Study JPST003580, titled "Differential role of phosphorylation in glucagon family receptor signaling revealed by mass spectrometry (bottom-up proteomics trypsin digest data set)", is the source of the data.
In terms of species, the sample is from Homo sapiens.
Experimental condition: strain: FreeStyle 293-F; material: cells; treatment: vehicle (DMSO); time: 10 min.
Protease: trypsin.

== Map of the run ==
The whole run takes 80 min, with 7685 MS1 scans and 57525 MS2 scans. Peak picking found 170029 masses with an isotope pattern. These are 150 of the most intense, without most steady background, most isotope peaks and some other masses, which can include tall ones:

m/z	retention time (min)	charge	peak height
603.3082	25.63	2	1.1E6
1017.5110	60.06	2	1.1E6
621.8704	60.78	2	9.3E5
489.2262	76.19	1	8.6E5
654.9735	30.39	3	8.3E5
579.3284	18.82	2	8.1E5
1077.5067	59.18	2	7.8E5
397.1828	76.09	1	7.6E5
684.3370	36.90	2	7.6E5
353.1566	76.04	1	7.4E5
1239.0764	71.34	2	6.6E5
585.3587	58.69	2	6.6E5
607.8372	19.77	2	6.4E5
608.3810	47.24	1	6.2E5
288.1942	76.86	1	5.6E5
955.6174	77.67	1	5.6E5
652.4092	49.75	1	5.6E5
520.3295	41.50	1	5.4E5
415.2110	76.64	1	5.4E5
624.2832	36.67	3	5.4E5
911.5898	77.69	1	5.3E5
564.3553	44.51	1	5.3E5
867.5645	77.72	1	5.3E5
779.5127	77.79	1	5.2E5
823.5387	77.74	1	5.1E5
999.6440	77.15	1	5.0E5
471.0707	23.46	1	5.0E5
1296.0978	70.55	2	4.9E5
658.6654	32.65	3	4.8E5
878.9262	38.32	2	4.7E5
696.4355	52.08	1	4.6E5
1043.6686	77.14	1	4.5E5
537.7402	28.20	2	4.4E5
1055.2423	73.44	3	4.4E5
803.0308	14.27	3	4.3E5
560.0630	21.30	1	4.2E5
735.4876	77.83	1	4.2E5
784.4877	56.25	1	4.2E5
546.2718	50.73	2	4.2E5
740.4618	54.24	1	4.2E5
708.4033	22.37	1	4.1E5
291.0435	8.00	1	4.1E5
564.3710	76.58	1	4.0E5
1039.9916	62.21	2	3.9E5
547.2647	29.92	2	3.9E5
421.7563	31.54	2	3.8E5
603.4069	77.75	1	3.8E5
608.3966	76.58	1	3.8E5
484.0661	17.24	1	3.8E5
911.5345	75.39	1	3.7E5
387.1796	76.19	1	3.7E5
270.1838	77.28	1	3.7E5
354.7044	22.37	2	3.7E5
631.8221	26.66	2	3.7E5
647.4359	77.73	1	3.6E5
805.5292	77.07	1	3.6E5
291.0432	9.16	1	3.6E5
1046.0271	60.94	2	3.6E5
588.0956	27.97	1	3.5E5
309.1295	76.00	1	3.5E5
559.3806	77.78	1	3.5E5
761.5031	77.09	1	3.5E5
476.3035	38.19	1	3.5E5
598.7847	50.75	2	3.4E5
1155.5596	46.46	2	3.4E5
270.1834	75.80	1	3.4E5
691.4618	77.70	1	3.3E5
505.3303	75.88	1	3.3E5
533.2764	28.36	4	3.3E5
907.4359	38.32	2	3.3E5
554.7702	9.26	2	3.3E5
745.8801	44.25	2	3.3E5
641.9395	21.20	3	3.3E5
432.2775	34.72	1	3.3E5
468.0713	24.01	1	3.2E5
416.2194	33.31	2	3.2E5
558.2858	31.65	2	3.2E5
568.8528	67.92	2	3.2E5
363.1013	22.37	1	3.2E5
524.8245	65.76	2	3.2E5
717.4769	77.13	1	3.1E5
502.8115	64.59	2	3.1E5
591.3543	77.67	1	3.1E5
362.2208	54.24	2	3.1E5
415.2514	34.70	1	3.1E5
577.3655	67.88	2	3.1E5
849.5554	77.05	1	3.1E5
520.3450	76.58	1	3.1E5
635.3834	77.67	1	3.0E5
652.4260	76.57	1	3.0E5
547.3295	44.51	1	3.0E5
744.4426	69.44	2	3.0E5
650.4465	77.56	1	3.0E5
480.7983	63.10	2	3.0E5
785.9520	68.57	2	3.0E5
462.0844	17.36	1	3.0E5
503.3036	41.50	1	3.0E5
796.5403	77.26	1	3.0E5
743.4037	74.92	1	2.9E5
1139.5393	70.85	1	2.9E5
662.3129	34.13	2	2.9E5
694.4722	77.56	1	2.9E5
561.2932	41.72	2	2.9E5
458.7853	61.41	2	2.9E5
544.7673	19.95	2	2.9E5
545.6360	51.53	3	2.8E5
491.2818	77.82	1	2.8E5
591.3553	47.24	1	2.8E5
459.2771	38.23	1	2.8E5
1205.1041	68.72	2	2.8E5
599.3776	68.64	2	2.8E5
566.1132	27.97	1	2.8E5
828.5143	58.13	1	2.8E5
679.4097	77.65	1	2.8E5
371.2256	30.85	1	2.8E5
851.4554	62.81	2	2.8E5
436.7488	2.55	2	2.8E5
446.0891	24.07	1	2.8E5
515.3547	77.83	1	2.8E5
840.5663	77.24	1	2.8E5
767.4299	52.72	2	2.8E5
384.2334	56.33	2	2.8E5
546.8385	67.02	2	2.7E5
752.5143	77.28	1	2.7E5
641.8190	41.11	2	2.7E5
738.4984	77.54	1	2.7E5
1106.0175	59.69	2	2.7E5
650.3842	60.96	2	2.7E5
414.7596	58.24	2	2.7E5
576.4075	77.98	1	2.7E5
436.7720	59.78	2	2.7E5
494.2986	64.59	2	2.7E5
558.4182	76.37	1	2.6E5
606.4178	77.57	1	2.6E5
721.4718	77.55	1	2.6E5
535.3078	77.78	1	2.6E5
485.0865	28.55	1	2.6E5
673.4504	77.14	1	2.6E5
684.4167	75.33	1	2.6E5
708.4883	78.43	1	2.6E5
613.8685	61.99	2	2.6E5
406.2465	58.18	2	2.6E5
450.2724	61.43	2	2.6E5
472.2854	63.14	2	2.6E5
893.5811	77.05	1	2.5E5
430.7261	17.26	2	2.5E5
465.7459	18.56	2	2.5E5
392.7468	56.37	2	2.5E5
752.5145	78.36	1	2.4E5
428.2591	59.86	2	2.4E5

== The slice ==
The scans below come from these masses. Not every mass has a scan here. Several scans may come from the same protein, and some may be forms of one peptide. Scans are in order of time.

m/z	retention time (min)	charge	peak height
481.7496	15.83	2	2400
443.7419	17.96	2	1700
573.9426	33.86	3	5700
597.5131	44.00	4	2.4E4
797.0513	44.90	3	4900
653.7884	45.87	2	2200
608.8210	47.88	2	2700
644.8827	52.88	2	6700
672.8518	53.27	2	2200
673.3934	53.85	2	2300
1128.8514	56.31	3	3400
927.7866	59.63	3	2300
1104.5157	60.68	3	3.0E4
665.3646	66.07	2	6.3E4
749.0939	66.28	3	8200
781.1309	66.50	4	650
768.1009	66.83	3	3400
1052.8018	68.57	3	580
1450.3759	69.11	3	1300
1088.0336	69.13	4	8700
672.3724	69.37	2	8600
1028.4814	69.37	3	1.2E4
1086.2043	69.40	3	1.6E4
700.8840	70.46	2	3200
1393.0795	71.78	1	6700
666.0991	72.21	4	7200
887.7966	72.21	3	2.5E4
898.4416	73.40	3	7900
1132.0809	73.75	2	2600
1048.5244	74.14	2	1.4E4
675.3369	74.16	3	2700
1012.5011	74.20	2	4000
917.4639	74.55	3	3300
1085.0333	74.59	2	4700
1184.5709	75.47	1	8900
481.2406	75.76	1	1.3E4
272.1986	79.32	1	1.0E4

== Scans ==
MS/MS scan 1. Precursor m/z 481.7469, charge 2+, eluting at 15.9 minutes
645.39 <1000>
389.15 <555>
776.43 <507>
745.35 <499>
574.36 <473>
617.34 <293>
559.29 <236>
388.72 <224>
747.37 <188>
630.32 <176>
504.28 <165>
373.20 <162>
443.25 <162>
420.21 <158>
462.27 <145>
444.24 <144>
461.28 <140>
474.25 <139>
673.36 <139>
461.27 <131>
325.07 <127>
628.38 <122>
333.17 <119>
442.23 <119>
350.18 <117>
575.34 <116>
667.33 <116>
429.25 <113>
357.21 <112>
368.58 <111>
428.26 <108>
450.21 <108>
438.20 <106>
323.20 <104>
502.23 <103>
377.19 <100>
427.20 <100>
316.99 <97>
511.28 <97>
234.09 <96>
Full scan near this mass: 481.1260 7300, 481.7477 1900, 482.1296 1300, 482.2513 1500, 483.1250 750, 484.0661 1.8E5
Shortlist:
1) GEMALKDAK (prob. 0.99)
Peak assignments:
y6++: 323.20
y3: 333.17
internal LKD: 357.21
y7++: 388.72
b4: 389.15
y4-NH3: 444.24
y4: 461.27
b5: 502.23
y5: 574.36
b6: 630.32
y6: 645.39
b7: 745.35
y7: 776.43

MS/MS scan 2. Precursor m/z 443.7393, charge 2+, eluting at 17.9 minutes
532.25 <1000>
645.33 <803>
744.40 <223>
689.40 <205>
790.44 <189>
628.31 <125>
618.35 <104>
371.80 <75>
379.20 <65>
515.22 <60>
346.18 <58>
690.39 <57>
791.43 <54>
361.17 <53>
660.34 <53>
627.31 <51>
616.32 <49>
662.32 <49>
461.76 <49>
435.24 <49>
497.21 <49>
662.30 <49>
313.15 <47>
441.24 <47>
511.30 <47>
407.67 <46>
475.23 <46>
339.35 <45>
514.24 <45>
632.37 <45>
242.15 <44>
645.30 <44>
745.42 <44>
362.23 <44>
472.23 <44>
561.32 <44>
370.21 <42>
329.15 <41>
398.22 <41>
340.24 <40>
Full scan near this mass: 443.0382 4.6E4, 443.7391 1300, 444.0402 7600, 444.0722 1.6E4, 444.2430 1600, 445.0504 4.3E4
Shortlist:
1) AAVLGENGR (prob. 0.99)
Peak assignments:
b3: 242.15
y3: 346.18
y4: 475.23
y5-H2O: 514.24
y5-NH3: 515.22
y5: 532.25
y6-NH3: 628.31
y6: 645.33
y7: 744.40

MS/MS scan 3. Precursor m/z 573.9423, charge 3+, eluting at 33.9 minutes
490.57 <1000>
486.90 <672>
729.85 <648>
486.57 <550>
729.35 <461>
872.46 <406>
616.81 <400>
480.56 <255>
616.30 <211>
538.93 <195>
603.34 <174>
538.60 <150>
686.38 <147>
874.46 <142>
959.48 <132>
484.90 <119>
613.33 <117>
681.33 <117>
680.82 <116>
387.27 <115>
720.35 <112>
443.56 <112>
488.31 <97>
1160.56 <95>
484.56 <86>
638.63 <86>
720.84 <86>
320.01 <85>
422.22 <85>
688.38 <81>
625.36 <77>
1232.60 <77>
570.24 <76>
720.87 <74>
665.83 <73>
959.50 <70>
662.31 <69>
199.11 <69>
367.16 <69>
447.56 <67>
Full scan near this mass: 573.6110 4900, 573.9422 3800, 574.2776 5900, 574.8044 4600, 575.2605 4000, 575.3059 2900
Shortlist: not identified

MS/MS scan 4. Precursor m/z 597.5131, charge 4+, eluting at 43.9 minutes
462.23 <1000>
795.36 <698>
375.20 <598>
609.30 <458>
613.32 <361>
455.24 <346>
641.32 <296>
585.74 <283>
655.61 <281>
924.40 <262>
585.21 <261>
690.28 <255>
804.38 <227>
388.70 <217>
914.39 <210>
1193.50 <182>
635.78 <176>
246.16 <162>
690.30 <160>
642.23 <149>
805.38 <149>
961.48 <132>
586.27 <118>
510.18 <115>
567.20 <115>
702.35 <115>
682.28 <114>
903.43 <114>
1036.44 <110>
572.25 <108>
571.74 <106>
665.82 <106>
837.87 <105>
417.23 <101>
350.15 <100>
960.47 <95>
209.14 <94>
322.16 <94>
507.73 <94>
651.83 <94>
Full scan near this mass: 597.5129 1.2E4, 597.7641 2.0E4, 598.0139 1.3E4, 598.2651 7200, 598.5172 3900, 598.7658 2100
Shortlist: no peptide assigned

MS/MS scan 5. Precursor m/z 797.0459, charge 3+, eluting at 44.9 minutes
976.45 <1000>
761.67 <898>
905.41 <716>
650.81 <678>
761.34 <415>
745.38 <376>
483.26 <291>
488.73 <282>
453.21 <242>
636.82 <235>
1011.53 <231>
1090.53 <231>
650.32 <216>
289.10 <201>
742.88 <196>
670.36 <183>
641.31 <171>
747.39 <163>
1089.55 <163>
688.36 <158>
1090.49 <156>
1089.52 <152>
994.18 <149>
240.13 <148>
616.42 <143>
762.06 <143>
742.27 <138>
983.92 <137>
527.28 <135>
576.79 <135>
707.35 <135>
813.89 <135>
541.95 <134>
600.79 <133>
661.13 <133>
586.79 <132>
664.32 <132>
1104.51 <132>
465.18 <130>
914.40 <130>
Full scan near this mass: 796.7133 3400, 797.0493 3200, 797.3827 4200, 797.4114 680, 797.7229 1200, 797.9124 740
Shortlist:
1) ALSAVHSPTFC[+57.0215]Q[+0.9840]LAC[+57.0215]GQDGQLK (prob. 0.50)
2) ALSAVHSPTFC[+57.0215]QLAC[+57.0215]GQDGQLK selected as M+1 (prob. 0.35)
Peak assignments (top candidate):
internal AC[+57.0215]G: 289.10
y8++: 453.21
y9++: 488.73
y11-H2O++: 600.79
b12++: 650.81
y6-H2O: 670.36
y6: 688.36
b13++: 707.35
b14++: 742.88
y7: 745.38
b15-H2O++: 813.89
y8: 905.41
y9: 976.45
b10: 1011.53
y10: 1089.52

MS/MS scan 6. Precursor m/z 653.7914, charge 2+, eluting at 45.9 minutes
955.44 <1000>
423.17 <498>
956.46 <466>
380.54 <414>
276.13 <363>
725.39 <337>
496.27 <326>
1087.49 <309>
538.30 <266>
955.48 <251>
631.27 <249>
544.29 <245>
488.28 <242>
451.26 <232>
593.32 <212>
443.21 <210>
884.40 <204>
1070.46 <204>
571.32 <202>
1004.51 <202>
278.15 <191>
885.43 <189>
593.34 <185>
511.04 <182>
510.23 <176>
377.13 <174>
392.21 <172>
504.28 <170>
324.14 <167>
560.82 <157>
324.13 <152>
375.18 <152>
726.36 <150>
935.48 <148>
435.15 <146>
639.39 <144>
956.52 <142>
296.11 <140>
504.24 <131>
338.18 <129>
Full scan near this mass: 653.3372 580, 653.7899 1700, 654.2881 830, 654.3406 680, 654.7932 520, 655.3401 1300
Shortlist:
1) [+57.0215]-YMAC[+57.0215]C[+57.0215]LLYR (prob. 0.40)
Peak assignments:
a2: 324.14
y2: 338.18
b3: 423.17
y3: 451.26
y6: 884.40
y7: 955.44

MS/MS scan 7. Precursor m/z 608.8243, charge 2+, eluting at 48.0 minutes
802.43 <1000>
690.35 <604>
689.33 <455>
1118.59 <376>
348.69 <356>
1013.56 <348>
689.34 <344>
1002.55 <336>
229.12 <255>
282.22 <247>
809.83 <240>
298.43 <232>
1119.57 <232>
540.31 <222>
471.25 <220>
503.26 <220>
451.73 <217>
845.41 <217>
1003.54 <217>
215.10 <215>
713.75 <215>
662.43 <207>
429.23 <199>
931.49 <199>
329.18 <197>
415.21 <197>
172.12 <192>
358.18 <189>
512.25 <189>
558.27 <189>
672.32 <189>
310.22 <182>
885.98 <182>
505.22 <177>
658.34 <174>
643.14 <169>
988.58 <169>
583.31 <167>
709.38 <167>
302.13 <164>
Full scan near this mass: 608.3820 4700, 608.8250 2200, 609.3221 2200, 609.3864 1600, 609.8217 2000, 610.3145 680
Shortlist:
1) VDSLLE[+57.0215]NLEK (prob. 0.20)
2) VDSLLENLE[+57.0215]K (prob. 0.15)
Peak assignments (top candidate):
b2: 215.10
b3: 302.13
b4: 415.21
internal DSLL: 429.23
y5-NH3: 672.32
y5: 689.34
y6: 802.43
y8: 1002.55

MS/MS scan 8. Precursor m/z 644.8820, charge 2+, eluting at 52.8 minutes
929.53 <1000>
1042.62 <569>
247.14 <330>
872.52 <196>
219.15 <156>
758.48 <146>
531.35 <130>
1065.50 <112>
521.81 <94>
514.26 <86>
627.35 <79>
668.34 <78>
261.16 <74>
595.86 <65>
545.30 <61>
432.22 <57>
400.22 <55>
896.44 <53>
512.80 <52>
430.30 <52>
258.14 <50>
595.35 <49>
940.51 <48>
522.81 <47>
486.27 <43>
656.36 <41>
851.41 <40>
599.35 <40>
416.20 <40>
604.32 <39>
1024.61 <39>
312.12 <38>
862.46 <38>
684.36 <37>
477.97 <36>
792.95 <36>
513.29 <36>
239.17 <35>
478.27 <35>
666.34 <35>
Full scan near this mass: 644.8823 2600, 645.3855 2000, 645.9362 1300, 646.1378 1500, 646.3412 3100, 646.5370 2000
Shortlist:
1) VFIGNLNTALVK (prob. 0.90)
2) VFIGNLNTAIVK (prob. 0.05)
Peak assignments (top candidate):
a2: 219.15
b2: 247.14
internal FI: 261.16
internal LNTA: 400.22
y4: 430.30
y10-H2O++: 512.80
y10-NH3++: 513.29
b5-NH3: 514.26
y10++: 521.81
y5: 531.35
y11++: 595.35
y11++ 13C: 595.86
b6-NH3: 627.35
y7: 758.48
y8: 872.52
y9: 929.53
y10-H2O: 1024.61
y10: 1042.62

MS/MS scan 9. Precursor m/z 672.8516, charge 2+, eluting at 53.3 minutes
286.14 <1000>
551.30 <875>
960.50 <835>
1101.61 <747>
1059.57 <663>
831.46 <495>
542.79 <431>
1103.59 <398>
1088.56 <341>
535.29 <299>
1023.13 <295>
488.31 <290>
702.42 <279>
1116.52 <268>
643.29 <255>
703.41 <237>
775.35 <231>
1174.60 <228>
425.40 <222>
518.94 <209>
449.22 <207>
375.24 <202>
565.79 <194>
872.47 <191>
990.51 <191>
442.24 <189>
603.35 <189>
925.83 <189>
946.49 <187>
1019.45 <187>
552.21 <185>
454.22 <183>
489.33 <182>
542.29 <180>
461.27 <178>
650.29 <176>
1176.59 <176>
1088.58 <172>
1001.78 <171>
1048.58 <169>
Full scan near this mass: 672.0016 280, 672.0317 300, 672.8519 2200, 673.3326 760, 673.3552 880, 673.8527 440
Shortlist:
1) [+57.0215]-LDVEEVDLSLR (prob. 0.85)
Peak assignments:
b2: 286.14
y3: 375.24
y4: 488.31
y5: 603.35
b5: 643.29
y6: 702.42
y7: 831.46
y8: 960.50
y9: 1059.57
y10: 1174.60

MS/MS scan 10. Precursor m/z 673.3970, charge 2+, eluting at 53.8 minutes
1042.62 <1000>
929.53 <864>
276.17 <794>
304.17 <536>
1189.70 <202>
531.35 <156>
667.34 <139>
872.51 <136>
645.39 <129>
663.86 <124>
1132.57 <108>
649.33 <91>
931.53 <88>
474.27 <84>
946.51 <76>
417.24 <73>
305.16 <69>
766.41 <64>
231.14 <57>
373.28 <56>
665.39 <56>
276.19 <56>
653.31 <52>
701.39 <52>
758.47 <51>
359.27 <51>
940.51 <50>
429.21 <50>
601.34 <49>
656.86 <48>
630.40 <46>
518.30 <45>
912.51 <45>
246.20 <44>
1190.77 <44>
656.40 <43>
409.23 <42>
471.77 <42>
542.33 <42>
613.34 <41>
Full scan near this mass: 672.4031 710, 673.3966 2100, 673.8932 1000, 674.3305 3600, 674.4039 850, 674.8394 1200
Shortlist:
1) [+57.0215]-VFIGNLNTAIVK (prob. 0.85)
Peak assignments:
a2: 276.17
b2: 304.17
y3: 359.27
b3: 417.24
b4: 474.27
y5: 531.35
y6: 645.39
b6: 701.39
y7: 758.47
y8: 872.51
y9-NH3: 912.51
y9: 929.53
y10: 1042.62
y11: 1189.70

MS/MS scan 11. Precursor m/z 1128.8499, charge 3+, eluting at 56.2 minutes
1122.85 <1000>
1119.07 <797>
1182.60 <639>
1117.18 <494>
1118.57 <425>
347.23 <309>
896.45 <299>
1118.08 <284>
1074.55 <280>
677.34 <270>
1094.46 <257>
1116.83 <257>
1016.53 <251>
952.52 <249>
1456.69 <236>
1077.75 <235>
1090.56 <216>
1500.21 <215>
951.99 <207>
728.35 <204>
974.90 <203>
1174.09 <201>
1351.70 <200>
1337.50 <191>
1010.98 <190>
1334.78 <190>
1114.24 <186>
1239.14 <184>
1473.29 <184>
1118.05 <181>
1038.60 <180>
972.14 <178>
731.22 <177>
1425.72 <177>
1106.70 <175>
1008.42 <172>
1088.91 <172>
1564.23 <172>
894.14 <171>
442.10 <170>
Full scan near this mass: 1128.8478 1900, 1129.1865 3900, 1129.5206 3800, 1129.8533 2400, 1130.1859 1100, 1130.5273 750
Shortlist:
1) [+57.0215]-EAESC[+57.0215]DC[+57.0215]LQGFQLTHSLGGGTGSGM[+15.9949]GTLLISK (prob. 0.20)
2) [+57.0215]-EAESC[+57.0215]DC[+57.0215]LQGFQLTHSLGGGTGSGM[+15.9949]GTLLLSK (prob. 0.20)
Peak assignments (top candidate):
y3: 347.23
b6-H2O: 731.22
y20++: 951.99
b17-H2O++: 1008.42
b20-NH3++: 1094.46
y23++: 1118.08
y23++ 13C: 1118.57
y23++ 13C2: 1119.07
p-H2O+++: 1122.85
b11-NH3: 1337.50
y15: 1351.70
y30++: 1564.23

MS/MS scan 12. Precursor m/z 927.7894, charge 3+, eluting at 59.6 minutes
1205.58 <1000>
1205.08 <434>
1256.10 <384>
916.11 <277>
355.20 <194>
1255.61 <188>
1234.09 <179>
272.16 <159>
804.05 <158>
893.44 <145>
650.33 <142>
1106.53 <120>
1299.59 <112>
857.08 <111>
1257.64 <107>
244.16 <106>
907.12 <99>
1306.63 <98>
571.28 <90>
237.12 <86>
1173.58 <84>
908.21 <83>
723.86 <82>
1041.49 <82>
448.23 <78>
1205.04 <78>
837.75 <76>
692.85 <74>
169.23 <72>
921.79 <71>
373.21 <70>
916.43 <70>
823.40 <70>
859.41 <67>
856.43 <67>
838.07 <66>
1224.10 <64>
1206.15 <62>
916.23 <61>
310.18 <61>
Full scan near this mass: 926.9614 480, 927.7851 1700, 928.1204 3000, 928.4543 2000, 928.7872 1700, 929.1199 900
Shortlist: no confident match

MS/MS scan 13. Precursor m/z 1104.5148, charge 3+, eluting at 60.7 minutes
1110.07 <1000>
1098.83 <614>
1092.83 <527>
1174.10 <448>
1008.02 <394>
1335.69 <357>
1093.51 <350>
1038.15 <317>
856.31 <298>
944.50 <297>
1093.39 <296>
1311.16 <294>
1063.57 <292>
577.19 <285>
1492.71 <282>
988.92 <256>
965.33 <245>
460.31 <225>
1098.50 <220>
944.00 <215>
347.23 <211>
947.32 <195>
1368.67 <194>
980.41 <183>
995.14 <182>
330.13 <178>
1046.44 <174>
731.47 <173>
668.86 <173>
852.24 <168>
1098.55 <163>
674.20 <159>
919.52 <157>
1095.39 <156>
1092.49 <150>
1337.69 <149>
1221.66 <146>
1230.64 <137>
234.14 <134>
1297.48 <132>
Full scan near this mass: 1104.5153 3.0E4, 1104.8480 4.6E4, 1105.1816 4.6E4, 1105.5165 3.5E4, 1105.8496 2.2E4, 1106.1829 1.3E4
Shortlist:
1) EAESC[+57.0215]DC[+57.0215]LQGFQLTHSLGGGTGSGMGTLLISK (prob. 0.60)
2) EAESC[+57.0215]DC[+57.0215]LQGFQLTHSLGGGTGSGMGTLLLSK (prob. 0.25)
Peak assignments (top candidate):
y2: 234.14
b3: 330.13
y3: 347.23
y4: 460.31
b5: 577.19
b6-H2O: 674.20
y7: 731.47
b7: 852.24
y9: 919.52
y20++: 944.00
y20++ 13C: 944.50
b8-H2O: 947.32
b8: 965.33
b17-NH3++: 980.41
b17++: 988.92
y21++: 1008.02
y11: 1063.57
b9: 1093.39
p-H2O+++: 1098.50
p-NH3+++: 1098.83
y23++: 1110.07
y24++: 1174.10
y13: 1221.66
y25++: 1230.64
b11: 1297.48
y15: 1335.69

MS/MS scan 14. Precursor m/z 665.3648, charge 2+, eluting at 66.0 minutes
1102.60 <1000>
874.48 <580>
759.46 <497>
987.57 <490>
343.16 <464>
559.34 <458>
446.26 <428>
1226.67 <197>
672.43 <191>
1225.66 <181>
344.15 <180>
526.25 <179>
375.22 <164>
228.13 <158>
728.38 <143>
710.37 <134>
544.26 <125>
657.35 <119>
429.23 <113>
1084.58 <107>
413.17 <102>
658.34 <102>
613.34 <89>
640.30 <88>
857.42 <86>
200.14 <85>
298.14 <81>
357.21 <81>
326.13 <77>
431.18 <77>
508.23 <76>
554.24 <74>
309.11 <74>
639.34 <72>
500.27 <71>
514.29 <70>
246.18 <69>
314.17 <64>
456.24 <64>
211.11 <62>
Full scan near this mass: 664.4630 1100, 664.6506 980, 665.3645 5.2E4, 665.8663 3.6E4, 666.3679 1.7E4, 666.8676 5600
Shortlist:
1) NLDLDSIIAEVK (prob. 0.99)
Peak assignments:
a2: 200.14
b2-NH3: 211.11
b2: 228.13
y2: 246.18
internal IAE: 314.17
b3-NH3: 326.13
b3: 343.16
y3-H2O: 357.21
y3: 375.22
y4-NH3: 429.23
y4: 446.26
b4: 456.24
b5-NH3: 554.24
y5: 559.34
b6-H2O: 640.30
y6: 672.43
y7: 759.46
y8: 874.48
y9: 987.57
y10-H2O: 1084.58
y10: 1102.60

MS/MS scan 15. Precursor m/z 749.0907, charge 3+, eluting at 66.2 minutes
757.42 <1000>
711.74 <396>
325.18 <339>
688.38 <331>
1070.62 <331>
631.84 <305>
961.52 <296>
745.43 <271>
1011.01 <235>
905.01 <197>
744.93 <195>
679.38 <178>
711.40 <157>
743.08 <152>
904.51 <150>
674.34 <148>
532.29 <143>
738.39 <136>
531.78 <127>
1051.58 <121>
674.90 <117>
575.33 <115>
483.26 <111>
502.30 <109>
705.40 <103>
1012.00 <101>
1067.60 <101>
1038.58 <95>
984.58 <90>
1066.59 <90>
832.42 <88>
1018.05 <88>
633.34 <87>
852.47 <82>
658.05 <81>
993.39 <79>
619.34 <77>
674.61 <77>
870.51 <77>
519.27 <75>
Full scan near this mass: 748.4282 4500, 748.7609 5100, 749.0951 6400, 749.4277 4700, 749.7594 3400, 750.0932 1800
Shortlist:
1) IPLNPYLNLHSLLPASNLAGK (prob. 0.99)
Peak assignments:
internal PLN: 325.18
internal PASNL: 483.26
y5: 502.30
b11++: 631.84
b12-H2O++: 679.38
b12++: 688.38
y20+++: 711.40
internal PYLNLH: 738.39
p-H2O+++: 743.08
b13++: 744.93
b13++ 13C: 745.43
y8: 757.42
y9: 870.51
y17++: 904.51
y17++ 13C: 905.01
y18++: 961.52
y19++: 1018.05
b9: 1038.58
y20++: 1066.59
y11: 1070.62

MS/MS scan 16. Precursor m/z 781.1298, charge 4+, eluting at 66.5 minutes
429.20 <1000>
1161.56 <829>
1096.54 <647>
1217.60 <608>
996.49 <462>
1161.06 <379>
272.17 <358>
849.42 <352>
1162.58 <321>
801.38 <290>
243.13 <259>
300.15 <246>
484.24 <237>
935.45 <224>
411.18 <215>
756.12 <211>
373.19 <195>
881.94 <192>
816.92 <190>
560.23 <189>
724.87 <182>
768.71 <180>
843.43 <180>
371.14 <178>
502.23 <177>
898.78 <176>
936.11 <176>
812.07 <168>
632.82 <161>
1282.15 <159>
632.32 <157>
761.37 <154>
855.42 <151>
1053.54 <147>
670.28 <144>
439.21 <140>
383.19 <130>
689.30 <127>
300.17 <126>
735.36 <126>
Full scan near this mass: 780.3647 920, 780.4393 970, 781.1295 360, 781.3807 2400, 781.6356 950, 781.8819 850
Shortlist:
1) ADLEMQIESLTEELAYLKKNHEEEMK (prob. 0.90)
Peak assignments:
internal LE: 243.13
b3: 300.15
internal MQI: 373.19
b4-H2O: 411.18
b4: 429.20
internal LEMQ: 502.23
b5: 560.23
b6-H2O: 670.28
y11++: 724.87
b7: 801.38
y20+++: 812.07
y13++: 816.92
y16++: 996.49
y18++: 1096.54
y19++: 1161.06
y19++ 13C: 1161.56
y20++: 1217.60

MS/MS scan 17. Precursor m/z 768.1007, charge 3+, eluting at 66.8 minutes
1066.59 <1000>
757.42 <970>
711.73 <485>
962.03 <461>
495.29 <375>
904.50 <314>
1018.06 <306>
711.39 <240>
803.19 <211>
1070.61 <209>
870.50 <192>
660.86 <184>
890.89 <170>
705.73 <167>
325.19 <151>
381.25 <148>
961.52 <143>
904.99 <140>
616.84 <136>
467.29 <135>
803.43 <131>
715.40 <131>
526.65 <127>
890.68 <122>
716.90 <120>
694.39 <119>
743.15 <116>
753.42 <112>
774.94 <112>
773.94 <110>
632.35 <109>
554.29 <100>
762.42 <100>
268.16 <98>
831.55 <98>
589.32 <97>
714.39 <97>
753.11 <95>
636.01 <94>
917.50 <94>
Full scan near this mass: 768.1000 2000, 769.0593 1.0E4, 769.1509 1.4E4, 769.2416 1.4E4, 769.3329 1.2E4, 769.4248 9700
Shortlist:
1) [+57.0215]-IPLNPYLNLHSLLPASNLAGK (prob. 0.40)
Peak assignments:
b2: 268.16
internal PLN: 325.19
b3: 381.25
a4: 467.29
b4: 495.29
internal PASNLA: 554.29
y6: 589.32
b10++: 616.84
y20+++: 711.39
y20+++ 13C: 711.73
b12++: 716.90
y8: 757.42
p-NH3+++: 762.42
y9: 870.50
y17++: 904.50
y18++: 961.52
y19++: 1018.06
y20++: 1066.59
y11: 1070.61

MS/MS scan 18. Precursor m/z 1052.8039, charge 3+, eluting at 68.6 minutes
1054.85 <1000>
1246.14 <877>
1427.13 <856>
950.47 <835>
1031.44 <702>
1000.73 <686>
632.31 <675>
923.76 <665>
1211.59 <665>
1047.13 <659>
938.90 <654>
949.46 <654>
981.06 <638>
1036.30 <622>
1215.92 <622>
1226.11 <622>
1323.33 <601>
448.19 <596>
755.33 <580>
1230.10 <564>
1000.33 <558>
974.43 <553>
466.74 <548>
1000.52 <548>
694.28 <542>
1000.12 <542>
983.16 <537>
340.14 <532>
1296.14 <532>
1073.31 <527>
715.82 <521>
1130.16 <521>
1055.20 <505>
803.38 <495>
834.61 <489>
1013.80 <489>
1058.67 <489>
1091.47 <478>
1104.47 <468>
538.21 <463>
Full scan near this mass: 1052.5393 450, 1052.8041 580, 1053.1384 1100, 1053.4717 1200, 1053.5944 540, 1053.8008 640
Shortlist: none found

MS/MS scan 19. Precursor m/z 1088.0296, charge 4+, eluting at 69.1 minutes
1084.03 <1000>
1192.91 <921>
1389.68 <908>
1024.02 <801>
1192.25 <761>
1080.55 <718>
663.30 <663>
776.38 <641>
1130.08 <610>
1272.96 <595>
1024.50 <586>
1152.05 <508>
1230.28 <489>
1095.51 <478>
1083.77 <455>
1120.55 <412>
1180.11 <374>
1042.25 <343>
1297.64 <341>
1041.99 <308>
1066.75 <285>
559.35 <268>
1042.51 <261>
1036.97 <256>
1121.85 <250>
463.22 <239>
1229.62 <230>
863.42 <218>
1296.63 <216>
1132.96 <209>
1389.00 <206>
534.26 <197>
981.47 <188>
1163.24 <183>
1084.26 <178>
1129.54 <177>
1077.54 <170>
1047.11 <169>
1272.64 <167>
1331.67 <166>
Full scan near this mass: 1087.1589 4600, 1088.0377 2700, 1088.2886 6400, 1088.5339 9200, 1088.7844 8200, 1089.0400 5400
Shortlist:
1) ALYDAELSQMQTHISDTSVVLSMDNNRNLDLDSIIAEVK (prob. 0.90)
Peak assignments:
b4: 463.22
b5: 534.26
y5: 559.35
b6: 663.30
b7: 776.38
b8: 863.42
y18++: 1024.02
b19-H2O++: 1036.97
y19++: 1080.55
p-NH3++++: 1083.77
p-NH3++++ 13C: 1084.03
b20++: 1095.51
y20++: 1130.08
b21++: 1152.05
y33+++: 1229.62
y34+++: 1272.64
y34+++ 13C: 1272.96
y37+++: 1389.00

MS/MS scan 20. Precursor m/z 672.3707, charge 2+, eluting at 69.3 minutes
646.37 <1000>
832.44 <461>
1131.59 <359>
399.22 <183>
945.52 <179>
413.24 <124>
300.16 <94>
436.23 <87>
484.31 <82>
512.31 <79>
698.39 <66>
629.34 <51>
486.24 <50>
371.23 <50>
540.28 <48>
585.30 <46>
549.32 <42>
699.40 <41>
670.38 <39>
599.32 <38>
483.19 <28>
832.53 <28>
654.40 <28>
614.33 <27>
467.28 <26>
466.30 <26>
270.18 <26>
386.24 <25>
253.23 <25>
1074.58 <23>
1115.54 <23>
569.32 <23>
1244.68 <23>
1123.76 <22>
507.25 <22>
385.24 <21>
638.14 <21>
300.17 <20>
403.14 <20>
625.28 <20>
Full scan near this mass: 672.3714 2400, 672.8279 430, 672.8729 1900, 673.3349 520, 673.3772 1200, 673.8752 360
Shortlist:
1) VLGELWPLFGGR (prob. 0.99)
Peak assignments:
b3: 270.18
internal LGE: 300.16
internal LW: 300.17
a4: 371.23
b4: 399.22
internal LGEL: 413.24
y4: 436.23
a5: 484.31
internal GELW: 486.24
b5: 512.31
y5: 549.32
y11-NH3++: 614.33
y6-NH3: 629.34
y6: 646.37
b6: 698.39
y7: 832.44
y8: 945.52
y9: 1074.58
y10: 1131.59
y11: 1244.68

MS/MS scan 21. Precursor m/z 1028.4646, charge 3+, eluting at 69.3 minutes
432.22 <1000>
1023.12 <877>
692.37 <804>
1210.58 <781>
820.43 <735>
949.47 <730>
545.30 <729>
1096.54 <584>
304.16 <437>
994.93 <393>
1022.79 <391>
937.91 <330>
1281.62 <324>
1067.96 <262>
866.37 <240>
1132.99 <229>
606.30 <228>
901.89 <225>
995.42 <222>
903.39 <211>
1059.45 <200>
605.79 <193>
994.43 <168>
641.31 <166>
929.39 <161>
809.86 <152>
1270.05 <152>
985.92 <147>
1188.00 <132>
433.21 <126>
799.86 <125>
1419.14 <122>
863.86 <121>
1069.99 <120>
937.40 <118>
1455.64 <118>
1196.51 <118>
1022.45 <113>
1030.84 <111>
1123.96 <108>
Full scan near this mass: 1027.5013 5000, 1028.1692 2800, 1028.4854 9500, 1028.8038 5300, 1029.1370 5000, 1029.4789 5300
Shortlist:
1) FTLDC[+57.0215]THPVEDGIMDAANFEQFLQER (prob. 0.90)
Peak assignments:
y2: 304.16
y3: 432.22
y4: 545.30
y9++: 605.79
y9++ 13C: 606.30
y10++: 641.31
y5: 692.37
y13++: 799.86
y6: 820.43
b15++: 866.37
b16++: 901.89
b17++: 937.40
y7: 949.47
b18-NH3++: 985.92
b18++: 994.43
b18++ 13C: 994.93
p-H2O+++: 1022.45
p-NH3+++: 1022.79
p-NH3+++ 13C: 1023.12
b19-NH3++: 1059.45
b19++: 1067.96
y8: 1096.54
b20-NH3++: 1123.96
b21-NH3++: 1188.00
b21++: 1196.51
y9: 1210.58
b22++: 1270.05
y10: 1281.62

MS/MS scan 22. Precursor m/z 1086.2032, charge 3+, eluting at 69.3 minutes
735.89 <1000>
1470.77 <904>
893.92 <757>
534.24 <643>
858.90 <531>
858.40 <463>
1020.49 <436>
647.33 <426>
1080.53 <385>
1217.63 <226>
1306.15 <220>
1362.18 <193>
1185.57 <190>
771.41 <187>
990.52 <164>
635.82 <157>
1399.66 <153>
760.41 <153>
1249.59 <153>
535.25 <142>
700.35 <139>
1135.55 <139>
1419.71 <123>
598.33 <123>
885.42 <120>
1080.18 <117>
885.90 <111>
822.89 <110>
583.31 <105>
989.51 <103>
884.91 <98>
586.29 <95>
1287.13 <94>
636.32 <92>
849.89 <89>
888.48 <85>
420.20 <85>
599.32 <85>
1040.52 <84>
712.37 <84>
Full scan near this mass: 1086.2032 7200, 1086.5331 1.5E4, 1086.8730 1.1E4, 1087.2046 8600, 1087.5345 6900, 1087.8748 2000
Shortlist:
1) DLRNVSTGDVNVEMNAAPGVDLTQLLNNMR (prob. 0.90)
Peak assignments:
y3: 420.20
y4: 534.24
internal PGVDLT: 583.31
b11++: 586.29
b5: 598.33
b12++: 635.82
y5: 647.33
b13++: 700.35
y13++: 735.89
y6: 760.41
y14++: 771.41
b15++: 822.89
b16-NH3++: 849.89
b16++: 858.40
b16++ 13C: 858.90
b17-H2O++: 884.91
b17-NH3++: 885.42
y7: 888.48
b17++: 893.92
y8: 989.51
b20++: 1020.49
p-H2O+++: 1080.18
p-NH3+++: 1080.53
y10: 1217.63
b26++: 1362.18
b13: 1399.66
y13: 1470.77

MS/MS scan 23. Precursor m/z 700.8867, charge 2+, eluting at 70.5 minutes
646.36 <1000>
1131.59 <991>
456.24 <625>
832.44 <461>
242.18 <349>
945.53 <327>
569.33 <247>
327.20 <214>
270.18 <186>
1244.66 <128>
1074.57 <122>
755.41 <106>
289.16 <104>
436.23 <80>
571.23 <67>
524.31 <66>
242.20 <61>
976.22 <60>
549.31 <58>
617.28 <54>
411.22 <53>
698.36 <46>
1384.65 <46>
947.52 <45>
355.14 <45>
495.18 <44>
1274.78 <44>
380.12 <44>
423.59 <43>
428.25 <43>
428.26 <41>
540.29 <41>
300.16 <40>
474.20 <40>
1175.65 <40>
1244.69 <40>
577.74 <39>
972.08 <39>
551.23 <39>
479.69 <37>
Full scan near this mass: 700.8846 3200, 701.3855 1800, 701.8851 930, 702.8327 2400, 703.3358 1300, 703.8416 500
Compared with scan 20, this peptide measures about 57.03 Da heavier. Recurring here: scan 20's y4, y5, y6, y7, y8, y9, y10 and y11. Shifted by that mass: that scan's b3 to 327.20, b4 to 456.24, b5 to 569.33, b6 to 755.41.
Shortlist:
1) [+57.0215]-VLGELWPLFGGR (prob. 0.90)
Peak assignments:
a2: 242.18
b2: 270.18
y3: 289.16
b3: 327.20
a4: 428.25
y4: 436.23
b4: 456.24
y5: 549.31
b5: 569.33
y6: 646.36
b6: 755.41
y7: 832.44
y8: 945.53
b8-H2O: 947.52
y9: 1074.57
y10: 1131.59
y11: 1244.69

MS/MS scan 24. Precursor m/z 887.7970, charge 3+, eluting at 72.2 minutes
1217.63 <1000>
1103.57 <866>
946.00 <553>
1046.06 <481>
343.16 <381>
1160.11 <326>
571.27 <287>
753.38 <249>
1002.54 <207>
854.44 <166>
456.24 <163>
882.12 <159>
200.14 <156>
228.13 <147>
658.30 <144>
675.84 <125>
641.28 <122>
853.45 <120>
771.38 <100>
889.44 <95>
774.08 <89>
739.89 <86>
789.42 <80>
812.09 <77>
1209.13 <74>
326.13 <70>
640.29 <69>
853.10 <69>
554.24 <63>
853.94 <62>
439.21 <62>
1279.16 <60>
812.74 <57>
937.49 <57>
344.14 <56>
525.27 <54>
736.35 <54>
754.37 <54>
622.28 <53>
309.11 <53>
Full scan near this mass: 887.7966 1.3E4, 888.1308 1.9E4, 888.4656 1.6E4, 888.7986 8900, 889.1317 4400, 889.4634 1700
Against scan 14, the neutral mass is about 1331.65 Da heavier. The peaks in common include scan 14's b2, b3 and b4.
Shortlist:
1) NLDLDSIIAEVKAQYEEIAQRSR (prob. 0.90)
Peak assignments:
a2: 200.14
b2: 228.13
b3-NH3: 326.13
b3: 343.16
internal DLD: 344.14
b4-NH3: 439.21
b4: 456.24
b5-NH3: 554.24
b5: 571.27
b6-H2O: 640.29
b6-NH3: 641.28
b6: 658.30
y11++: 675.84
y12++: 739.89
b7-H2O: 753.38
b7: 771.38
y13++: 789.42
y21+++: 812.09
y14++: 853.94
p-NH3+++: 882.12
b9-H2O: 937.49
y16++: 946.00
y17++: 1002.54
y18++: 1046.06
y19++: 1103.57
y20++: 1160.11
y21++: 1217.63

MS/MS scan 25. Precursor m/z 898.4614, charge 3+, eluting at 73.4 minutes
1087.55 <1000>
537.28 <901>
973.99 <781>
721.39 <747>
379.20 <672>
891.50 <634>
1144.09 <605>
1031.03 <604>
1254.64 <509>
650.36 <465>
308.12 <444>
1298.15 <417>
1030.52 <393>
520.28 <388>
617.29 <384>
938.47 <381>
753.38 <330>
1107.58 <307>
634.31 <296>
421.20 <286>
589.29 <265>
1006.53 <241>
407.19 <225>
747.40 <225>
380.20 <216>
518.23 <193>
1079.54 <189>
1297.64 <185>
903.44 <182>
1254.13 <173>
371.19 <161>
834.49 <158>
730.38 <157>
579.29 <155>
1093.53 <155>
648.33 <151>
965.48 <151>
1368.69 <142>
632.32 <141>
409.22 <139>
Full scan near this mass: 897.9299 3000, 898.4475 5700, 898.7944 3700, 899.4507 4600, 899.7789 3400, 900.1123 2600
Shortlist:
1) VSGYLNLAADLAHNFTDGLAIGASFR (prob. 0.99)
Peak assignments:
internal SGY: 308.12
internal LAAD: 371.19
a4: 379.20
b4: 407.19
y3: 409.22
internal SGYL: 421.20
b5: 520.28
y5: 537.28
b6-NH3: 617.29
b6: 634.31
y6: 650.36
y7: 721.39
b7-NH3: 730.38
b7: 747.40
y14++: 753.38
y8: 834.49
y9: 891.50
y18++: 938.47
y19-NH3++: 965.48
y19++: 973.99
y10: 1006.53
y20++: 1030.52
y20++ 13C: 1031.03
y21++: 1087.55
y11: 1107.58
y22++: 1144.09
y24++: 1254.13
y12: 1254.64
y25++: 1297.64
y25++ 13C: 1298.15
y13: 1368.69

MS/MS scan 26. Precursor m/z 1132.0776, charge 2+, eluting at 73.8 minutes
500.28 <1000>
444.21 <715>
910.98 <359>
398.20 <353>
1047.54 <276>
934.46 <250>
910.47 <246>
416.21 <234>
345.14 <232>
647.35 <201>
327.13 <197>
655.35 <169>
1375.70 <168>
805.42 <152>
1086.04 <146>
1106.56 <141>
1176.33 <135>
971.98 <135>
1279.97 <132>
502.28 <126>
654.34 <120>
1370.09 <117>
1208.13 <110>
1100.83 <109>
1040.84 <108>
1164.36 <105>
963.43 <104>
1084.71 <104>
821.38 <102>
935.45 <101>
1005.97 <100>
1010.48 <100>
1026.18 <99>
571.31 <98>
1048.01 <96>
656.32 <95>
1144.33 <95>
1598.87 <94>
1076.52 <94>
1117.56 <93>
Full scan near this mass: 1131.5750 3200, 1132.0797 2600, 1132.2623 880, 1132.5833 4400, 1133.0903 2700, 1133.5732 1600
Shortlist:
1) ETNVPISFSQLLESAFPEVR (prob. 0.90)
Peak assignments:
b3-H2O: 327.13
b3: 345.14
a4: 416.21
b4: 444.21
y4: 500.28
y5: 647.35
b6: 654.34
y7: 805.42
y16++: 910.47
y16++ 13C: 910.98
y8: 934.46
y9: 1047.54
y12: 1375.70

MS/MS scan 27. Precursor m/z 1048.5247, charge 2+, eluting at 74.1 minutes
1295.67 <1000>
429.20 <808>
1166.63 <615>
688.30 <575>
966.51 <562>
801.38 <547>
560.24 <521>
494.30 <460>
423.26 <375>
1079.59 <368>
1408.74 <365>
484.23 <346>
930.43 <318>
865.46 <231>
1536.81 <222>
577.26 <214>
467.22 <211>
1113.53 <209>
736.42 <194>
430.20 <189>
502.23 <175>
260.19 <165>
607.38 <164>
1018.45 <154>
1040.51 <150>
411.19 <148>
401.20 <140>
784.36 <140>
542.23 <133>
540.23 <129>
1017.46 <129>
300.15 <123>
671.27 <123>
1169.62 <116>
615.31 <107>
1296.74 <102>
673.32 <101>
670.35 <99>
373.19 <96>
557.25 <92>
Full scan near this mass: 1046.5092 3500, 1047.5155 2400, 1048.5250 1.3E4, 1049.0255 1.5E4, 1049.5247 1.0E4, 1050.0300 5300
Compared with scan 16, this peptide measures about 1025.46 Da lighter. The peaks in common include that scan's b3, b4, b5 and b7.
Shortlist:
1) ADLEMQIESLTEELAYLK (prob. 0.99)
Peak assignments:
y2: 260.19
b3: 300.15
a4: 401.20
b4-H2O: 411.19
y3: 423.26
b4: 429.20
y4: 494.30
internal LEMQ: 502.23
b5-H2O: 542.23
b5: 560.24
y5: 607.38
b6-NH3: 671.27
b6: 688.30
y6: 736.42
b7-NH3: 784.36
b7: 801.38
y7: 865.46
b8: 930.43
y8: 966.51
b9: 1017.46
b9 13C: 1018.45
y9: 1079.59
y10: 1166.63
y11: 1295.67
y12: 1408.74
y13: 1536.81

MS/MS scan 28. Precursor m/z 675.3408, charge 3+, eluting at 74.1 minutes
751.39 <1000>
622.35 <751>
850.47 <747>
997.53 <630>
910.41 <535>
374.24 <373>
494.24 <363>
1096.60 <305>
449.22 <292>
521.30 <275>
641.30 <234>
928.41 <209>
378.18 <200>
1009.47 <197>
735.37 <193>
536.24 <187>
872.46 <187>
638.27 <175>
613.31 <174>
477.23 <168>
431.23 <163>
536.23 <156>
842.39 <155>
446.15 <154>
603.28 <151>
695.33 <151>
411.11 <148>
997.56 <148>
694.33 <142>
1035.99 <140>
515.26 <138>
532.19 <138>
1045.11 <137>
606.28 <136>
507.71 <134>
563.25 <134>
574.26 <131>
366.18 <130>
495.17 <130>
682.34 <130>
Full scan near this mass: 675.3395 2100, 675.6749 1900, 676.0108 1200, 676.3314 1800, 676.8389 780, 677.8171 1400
Shortlist:
1) FAAFGFAESVFVETFVQK (prob. 0.99)
Peak assignments:
y3: 374.24
internal FVET: 477.23
b5: 494.24
y4: 521.30
a6: 613.31
y5: 622.35
b6: 641.30
b7-H2O: 694.33
y6: 751.39
y7: 850.47
b9-H2O: 910.41
b9: 928.41
y8: 997.53
b10-H2O: 1009.47
y9: 1096.60

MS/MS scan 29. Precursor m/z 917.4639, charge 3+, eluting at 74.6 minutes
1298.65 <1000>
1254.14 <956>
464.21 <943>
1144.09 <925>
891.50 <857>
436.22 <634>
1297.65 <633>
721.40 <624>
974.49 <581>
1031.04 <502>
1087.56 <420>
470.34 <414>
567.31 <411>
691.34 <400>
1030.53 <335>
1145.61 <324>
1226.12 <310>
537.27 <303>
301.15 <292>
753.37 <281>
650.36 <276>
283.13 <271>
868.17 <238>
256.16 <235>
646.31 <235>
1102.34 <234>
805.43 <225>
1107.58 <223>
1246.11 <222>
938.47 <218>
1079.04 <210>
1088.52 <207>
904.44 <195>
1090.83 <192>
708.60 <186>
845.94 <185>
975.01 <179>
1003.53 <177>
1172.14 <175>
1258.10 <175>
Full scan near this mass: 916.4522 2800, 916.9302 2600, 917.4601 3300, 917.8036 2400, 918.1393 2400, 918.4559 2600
Relative to scan 25, the neutral mass is about 57.01 Da heavier. The peaks in common include that scan's y11, y14++, y18++, y20++, y21++, y22++, y24++ and y25++. Moved by the same mass: scan 25's b6 to 691.34.
Shortlist:
1) [+57.0215]-VSGYLNLAADLAHNFTDGLAIGASFR (prob. 0.90)
Peak assignments:
internal LAA: 256.16
b3: 301.15
a4: 436.22
b4: 464.21
y5: 537.27
y6: 650.36
b6: 691.34
y7: 721.40
y14++: 753.37
y9: 891.50
y18++: 938.47
y20++: 1030.53
y20++ 13C: 1031.04
y21-NH3++: 1079.04
y21++: 1087.56
y11: 1107.58
y22++: 1144.09
y24++: 1254.14
y25++: 1297.65

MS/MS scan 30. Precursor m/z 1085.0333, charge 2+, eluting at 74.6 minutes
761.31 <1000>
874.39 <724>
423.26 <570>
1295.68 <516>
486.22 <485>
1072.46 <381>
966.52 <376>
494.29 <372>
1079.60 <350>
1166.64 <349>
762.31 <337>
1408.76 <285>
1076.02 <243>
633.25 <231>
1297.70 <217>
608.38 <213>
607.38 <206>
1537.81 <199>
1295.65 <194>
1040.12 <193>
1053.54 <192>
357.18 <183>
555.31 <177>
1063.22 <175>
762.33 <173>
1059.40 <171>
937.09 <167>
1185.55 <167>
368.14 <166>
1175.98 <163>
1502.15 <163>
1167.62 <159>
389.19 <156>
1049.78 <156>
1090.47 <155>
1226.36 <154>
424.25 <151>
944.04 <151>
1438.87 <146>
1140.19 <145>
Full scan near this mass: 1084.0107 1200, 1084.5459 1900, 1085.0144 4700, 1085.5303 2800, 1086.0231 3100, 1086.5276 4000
Against scan 27, the neutral mass is about 73.02 Da heavier. Shared peaks include that scan's y3, y4, y5, y8, y9, y10, y11 and y12. Moved by the same mass: that scan's b5 to 633.25, b6 to 761.31, b7 to 874.39, b9 to 1090.47.
Shortlist:
1) [+57.0215]-ADLEM[+15.9949]QIESLTEELAYLK (prob. 0.75)
Peak assignments:
b3: 357.18
internal M[+15.9949]QI: 389.19
y3: 423.26
b4: 486.22
y4: 494.29
y5: 607.38
b5: 633.25
b6: 761.31
b7: 874.39
y8: 966.52
b9-H2O: 1072.46
p-H2O++: 1076.02
y9: 1079.60
b9: 1090.47
y10: 1166.64
b10-H2O: 1185.55
y11: 1295.68
y12: 1408.76

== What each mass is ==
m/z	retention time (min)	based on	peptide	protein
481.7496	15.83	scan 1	GEMALKDAK	KRT6A (or a close relative), a contaminant
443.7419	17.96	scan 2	AAVLGENGR	RALY
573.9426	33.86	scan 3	no label	-
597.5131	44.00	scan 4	no label	-
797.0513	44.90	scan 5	ALSAVHSPTFC[+57.0215]Q[+0.9840]LAC[+57.0215]GQDGQLK (uncertain)	RAVER1 (or a close relative)
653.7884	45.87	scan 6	[+57.0215]-YMAC[+57.0215]C[+57.0215]LLYR (only a guess)	TUBA1A (or a close relative), if the peptide is right
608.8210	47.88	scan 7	VDSLLE[+57.0215]NLEK (only a guess)	HNRNPC (or a close relative), if the peptide is right
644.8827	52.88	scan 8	VFIGNLNTALVK	RALY (or a close relative)
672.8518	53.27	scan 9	[+57.0215]-LDVEEVDLSLR	GEMIN4
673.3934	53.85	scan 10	[+57.0215]-VFIGNLNTAIVK	RALY (or a close relative)
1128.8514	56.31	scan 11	[+57.0215]-EAESC[+57.0215]DC[+57.0215]LQGFQLTHSLGGGTGSGM[+15.9949]GTLLISK (only a guess)	TUBB (or a close relative), if the peptide is right
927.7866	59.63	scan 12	no label	-
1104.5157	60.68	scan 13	EAESC[+57.0215]DC[+57.0215]LQGFQLTHSLGGGTGSGMGTLLISK (I or L uncertain)	TUBB (or a close relative)
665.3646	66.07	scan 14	NLDLDSIIAEVK	KRT6A (or a close relative), a contaminant
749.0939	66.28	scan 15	IPLNPYLNLHSLLPASNLAGK	RAVER1
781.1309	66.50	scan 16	ADLEMQIESLTEELAYLKKNHEEEMK	KRT10 (or a close relative), a contaminant
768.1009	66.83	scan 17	[+57.0215]-IPLNPYLNLHSLLPASNLAGK (only a guess)	RAVER1, if the peptide is right
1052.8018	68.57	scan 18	no label	-
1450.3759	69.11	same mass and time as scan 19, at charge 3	ALYDAELSQMQTHISDTSVVLSMDNNRNLDLDSIIAEVK	KRT6A (or a close relative), a contaminant
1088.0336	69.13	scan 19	ALYDAELSQMQTHISDTSVVLSMDNNRNLDLDSIIAEVK	KRT6A (or a close relative), a contaminant
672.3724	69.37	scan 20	VLGELWPLFGGR	ABCD3
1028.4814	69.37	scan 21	FTLDC[+57.0215]THPVEDGIMDAANFEQFLQER	RPL22
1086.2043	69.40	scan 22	DLRNVSTGDVNVEMNAAPGVDLTQLLNNMR	KRT10 (or a close relative), a contaminant
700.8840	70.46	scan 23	[+57.0215]-VLGELWPLFGGR	ABCD3
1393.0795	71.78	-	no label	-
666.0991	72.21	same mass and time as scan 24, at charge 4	NLDLDSIIAEVKAQYEEIAQRSR	KRT6A (or a close relative), a contaminant
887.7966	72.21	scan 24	NLDLDSIIAEVKAQYEEIAQRSR	KRT6A (or a close relative), a contaminant
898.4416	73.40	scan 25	VSGYLNLAADLAHNFTDGLAIGASFR	SLC39A7
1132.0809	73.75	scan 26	ETNVPISFSQLLESAFPEVR	THADA
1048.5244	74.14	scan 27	ADLEMQIESLTEELAYLK	KRT10 (or a close relative), a contaminant
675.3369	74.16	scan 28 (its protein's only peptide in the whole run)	FAAFGFAESVFVETFVQK	SDR16C5 (rests on one peptide)
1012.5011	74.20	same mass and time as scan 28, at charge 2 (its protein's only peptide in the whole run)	FAAFGFAESVFVETFVQK	SDR16C5 (rests on one peptide)
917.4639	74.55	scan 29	[+57.0215]-VSGYLNLAADLAHNFTDGLAIGASFR	SLC39A7
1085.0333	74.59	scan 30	[+57.0215]-ADLEM[+15.9949]QIESLTEELAYLK (uncertain)	KRT10 (or a close relative), a contaminant, if the peptide is right
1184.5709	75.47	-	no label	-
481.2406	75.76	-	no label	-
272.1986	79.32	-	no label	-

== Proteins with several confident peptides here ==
- Scans 1, 14, 19 and 24: 4 peptides of Keratin, type II cytoskeletal 6A (KRT6A, P02538), a common contaminant. These scans cover residues 300-349 and 416-424 of its 564 residues. Each could also come from a close relative.
- Scans 2, 8 and 10: 3 peptides of RNA-binding protein Raly (RALY, Q9UKM9). These scans cover residues 23-34 and 70-78 of its 306 residues. 2 of the peptides could also come from a close relative.
- Scans 5 and 15: 2 peptides of Isoform 2 of Ribonucleoprotein PTB-binding 1 (RAVER1, Q8IY67-2). These scans cover residues 241-262 and 504-524 of its 739 residues. 1 of the peptides could also come from a close relative. Scan 17 may belong here too.
- Scans 16, 22 and 27: 3 peptides of Keratin, type I cytoskeletal 10 (KRT10, P13645), a common contaminant. These scans cover residues 267-322 of its 584 residues. Scan 30 may belong here too.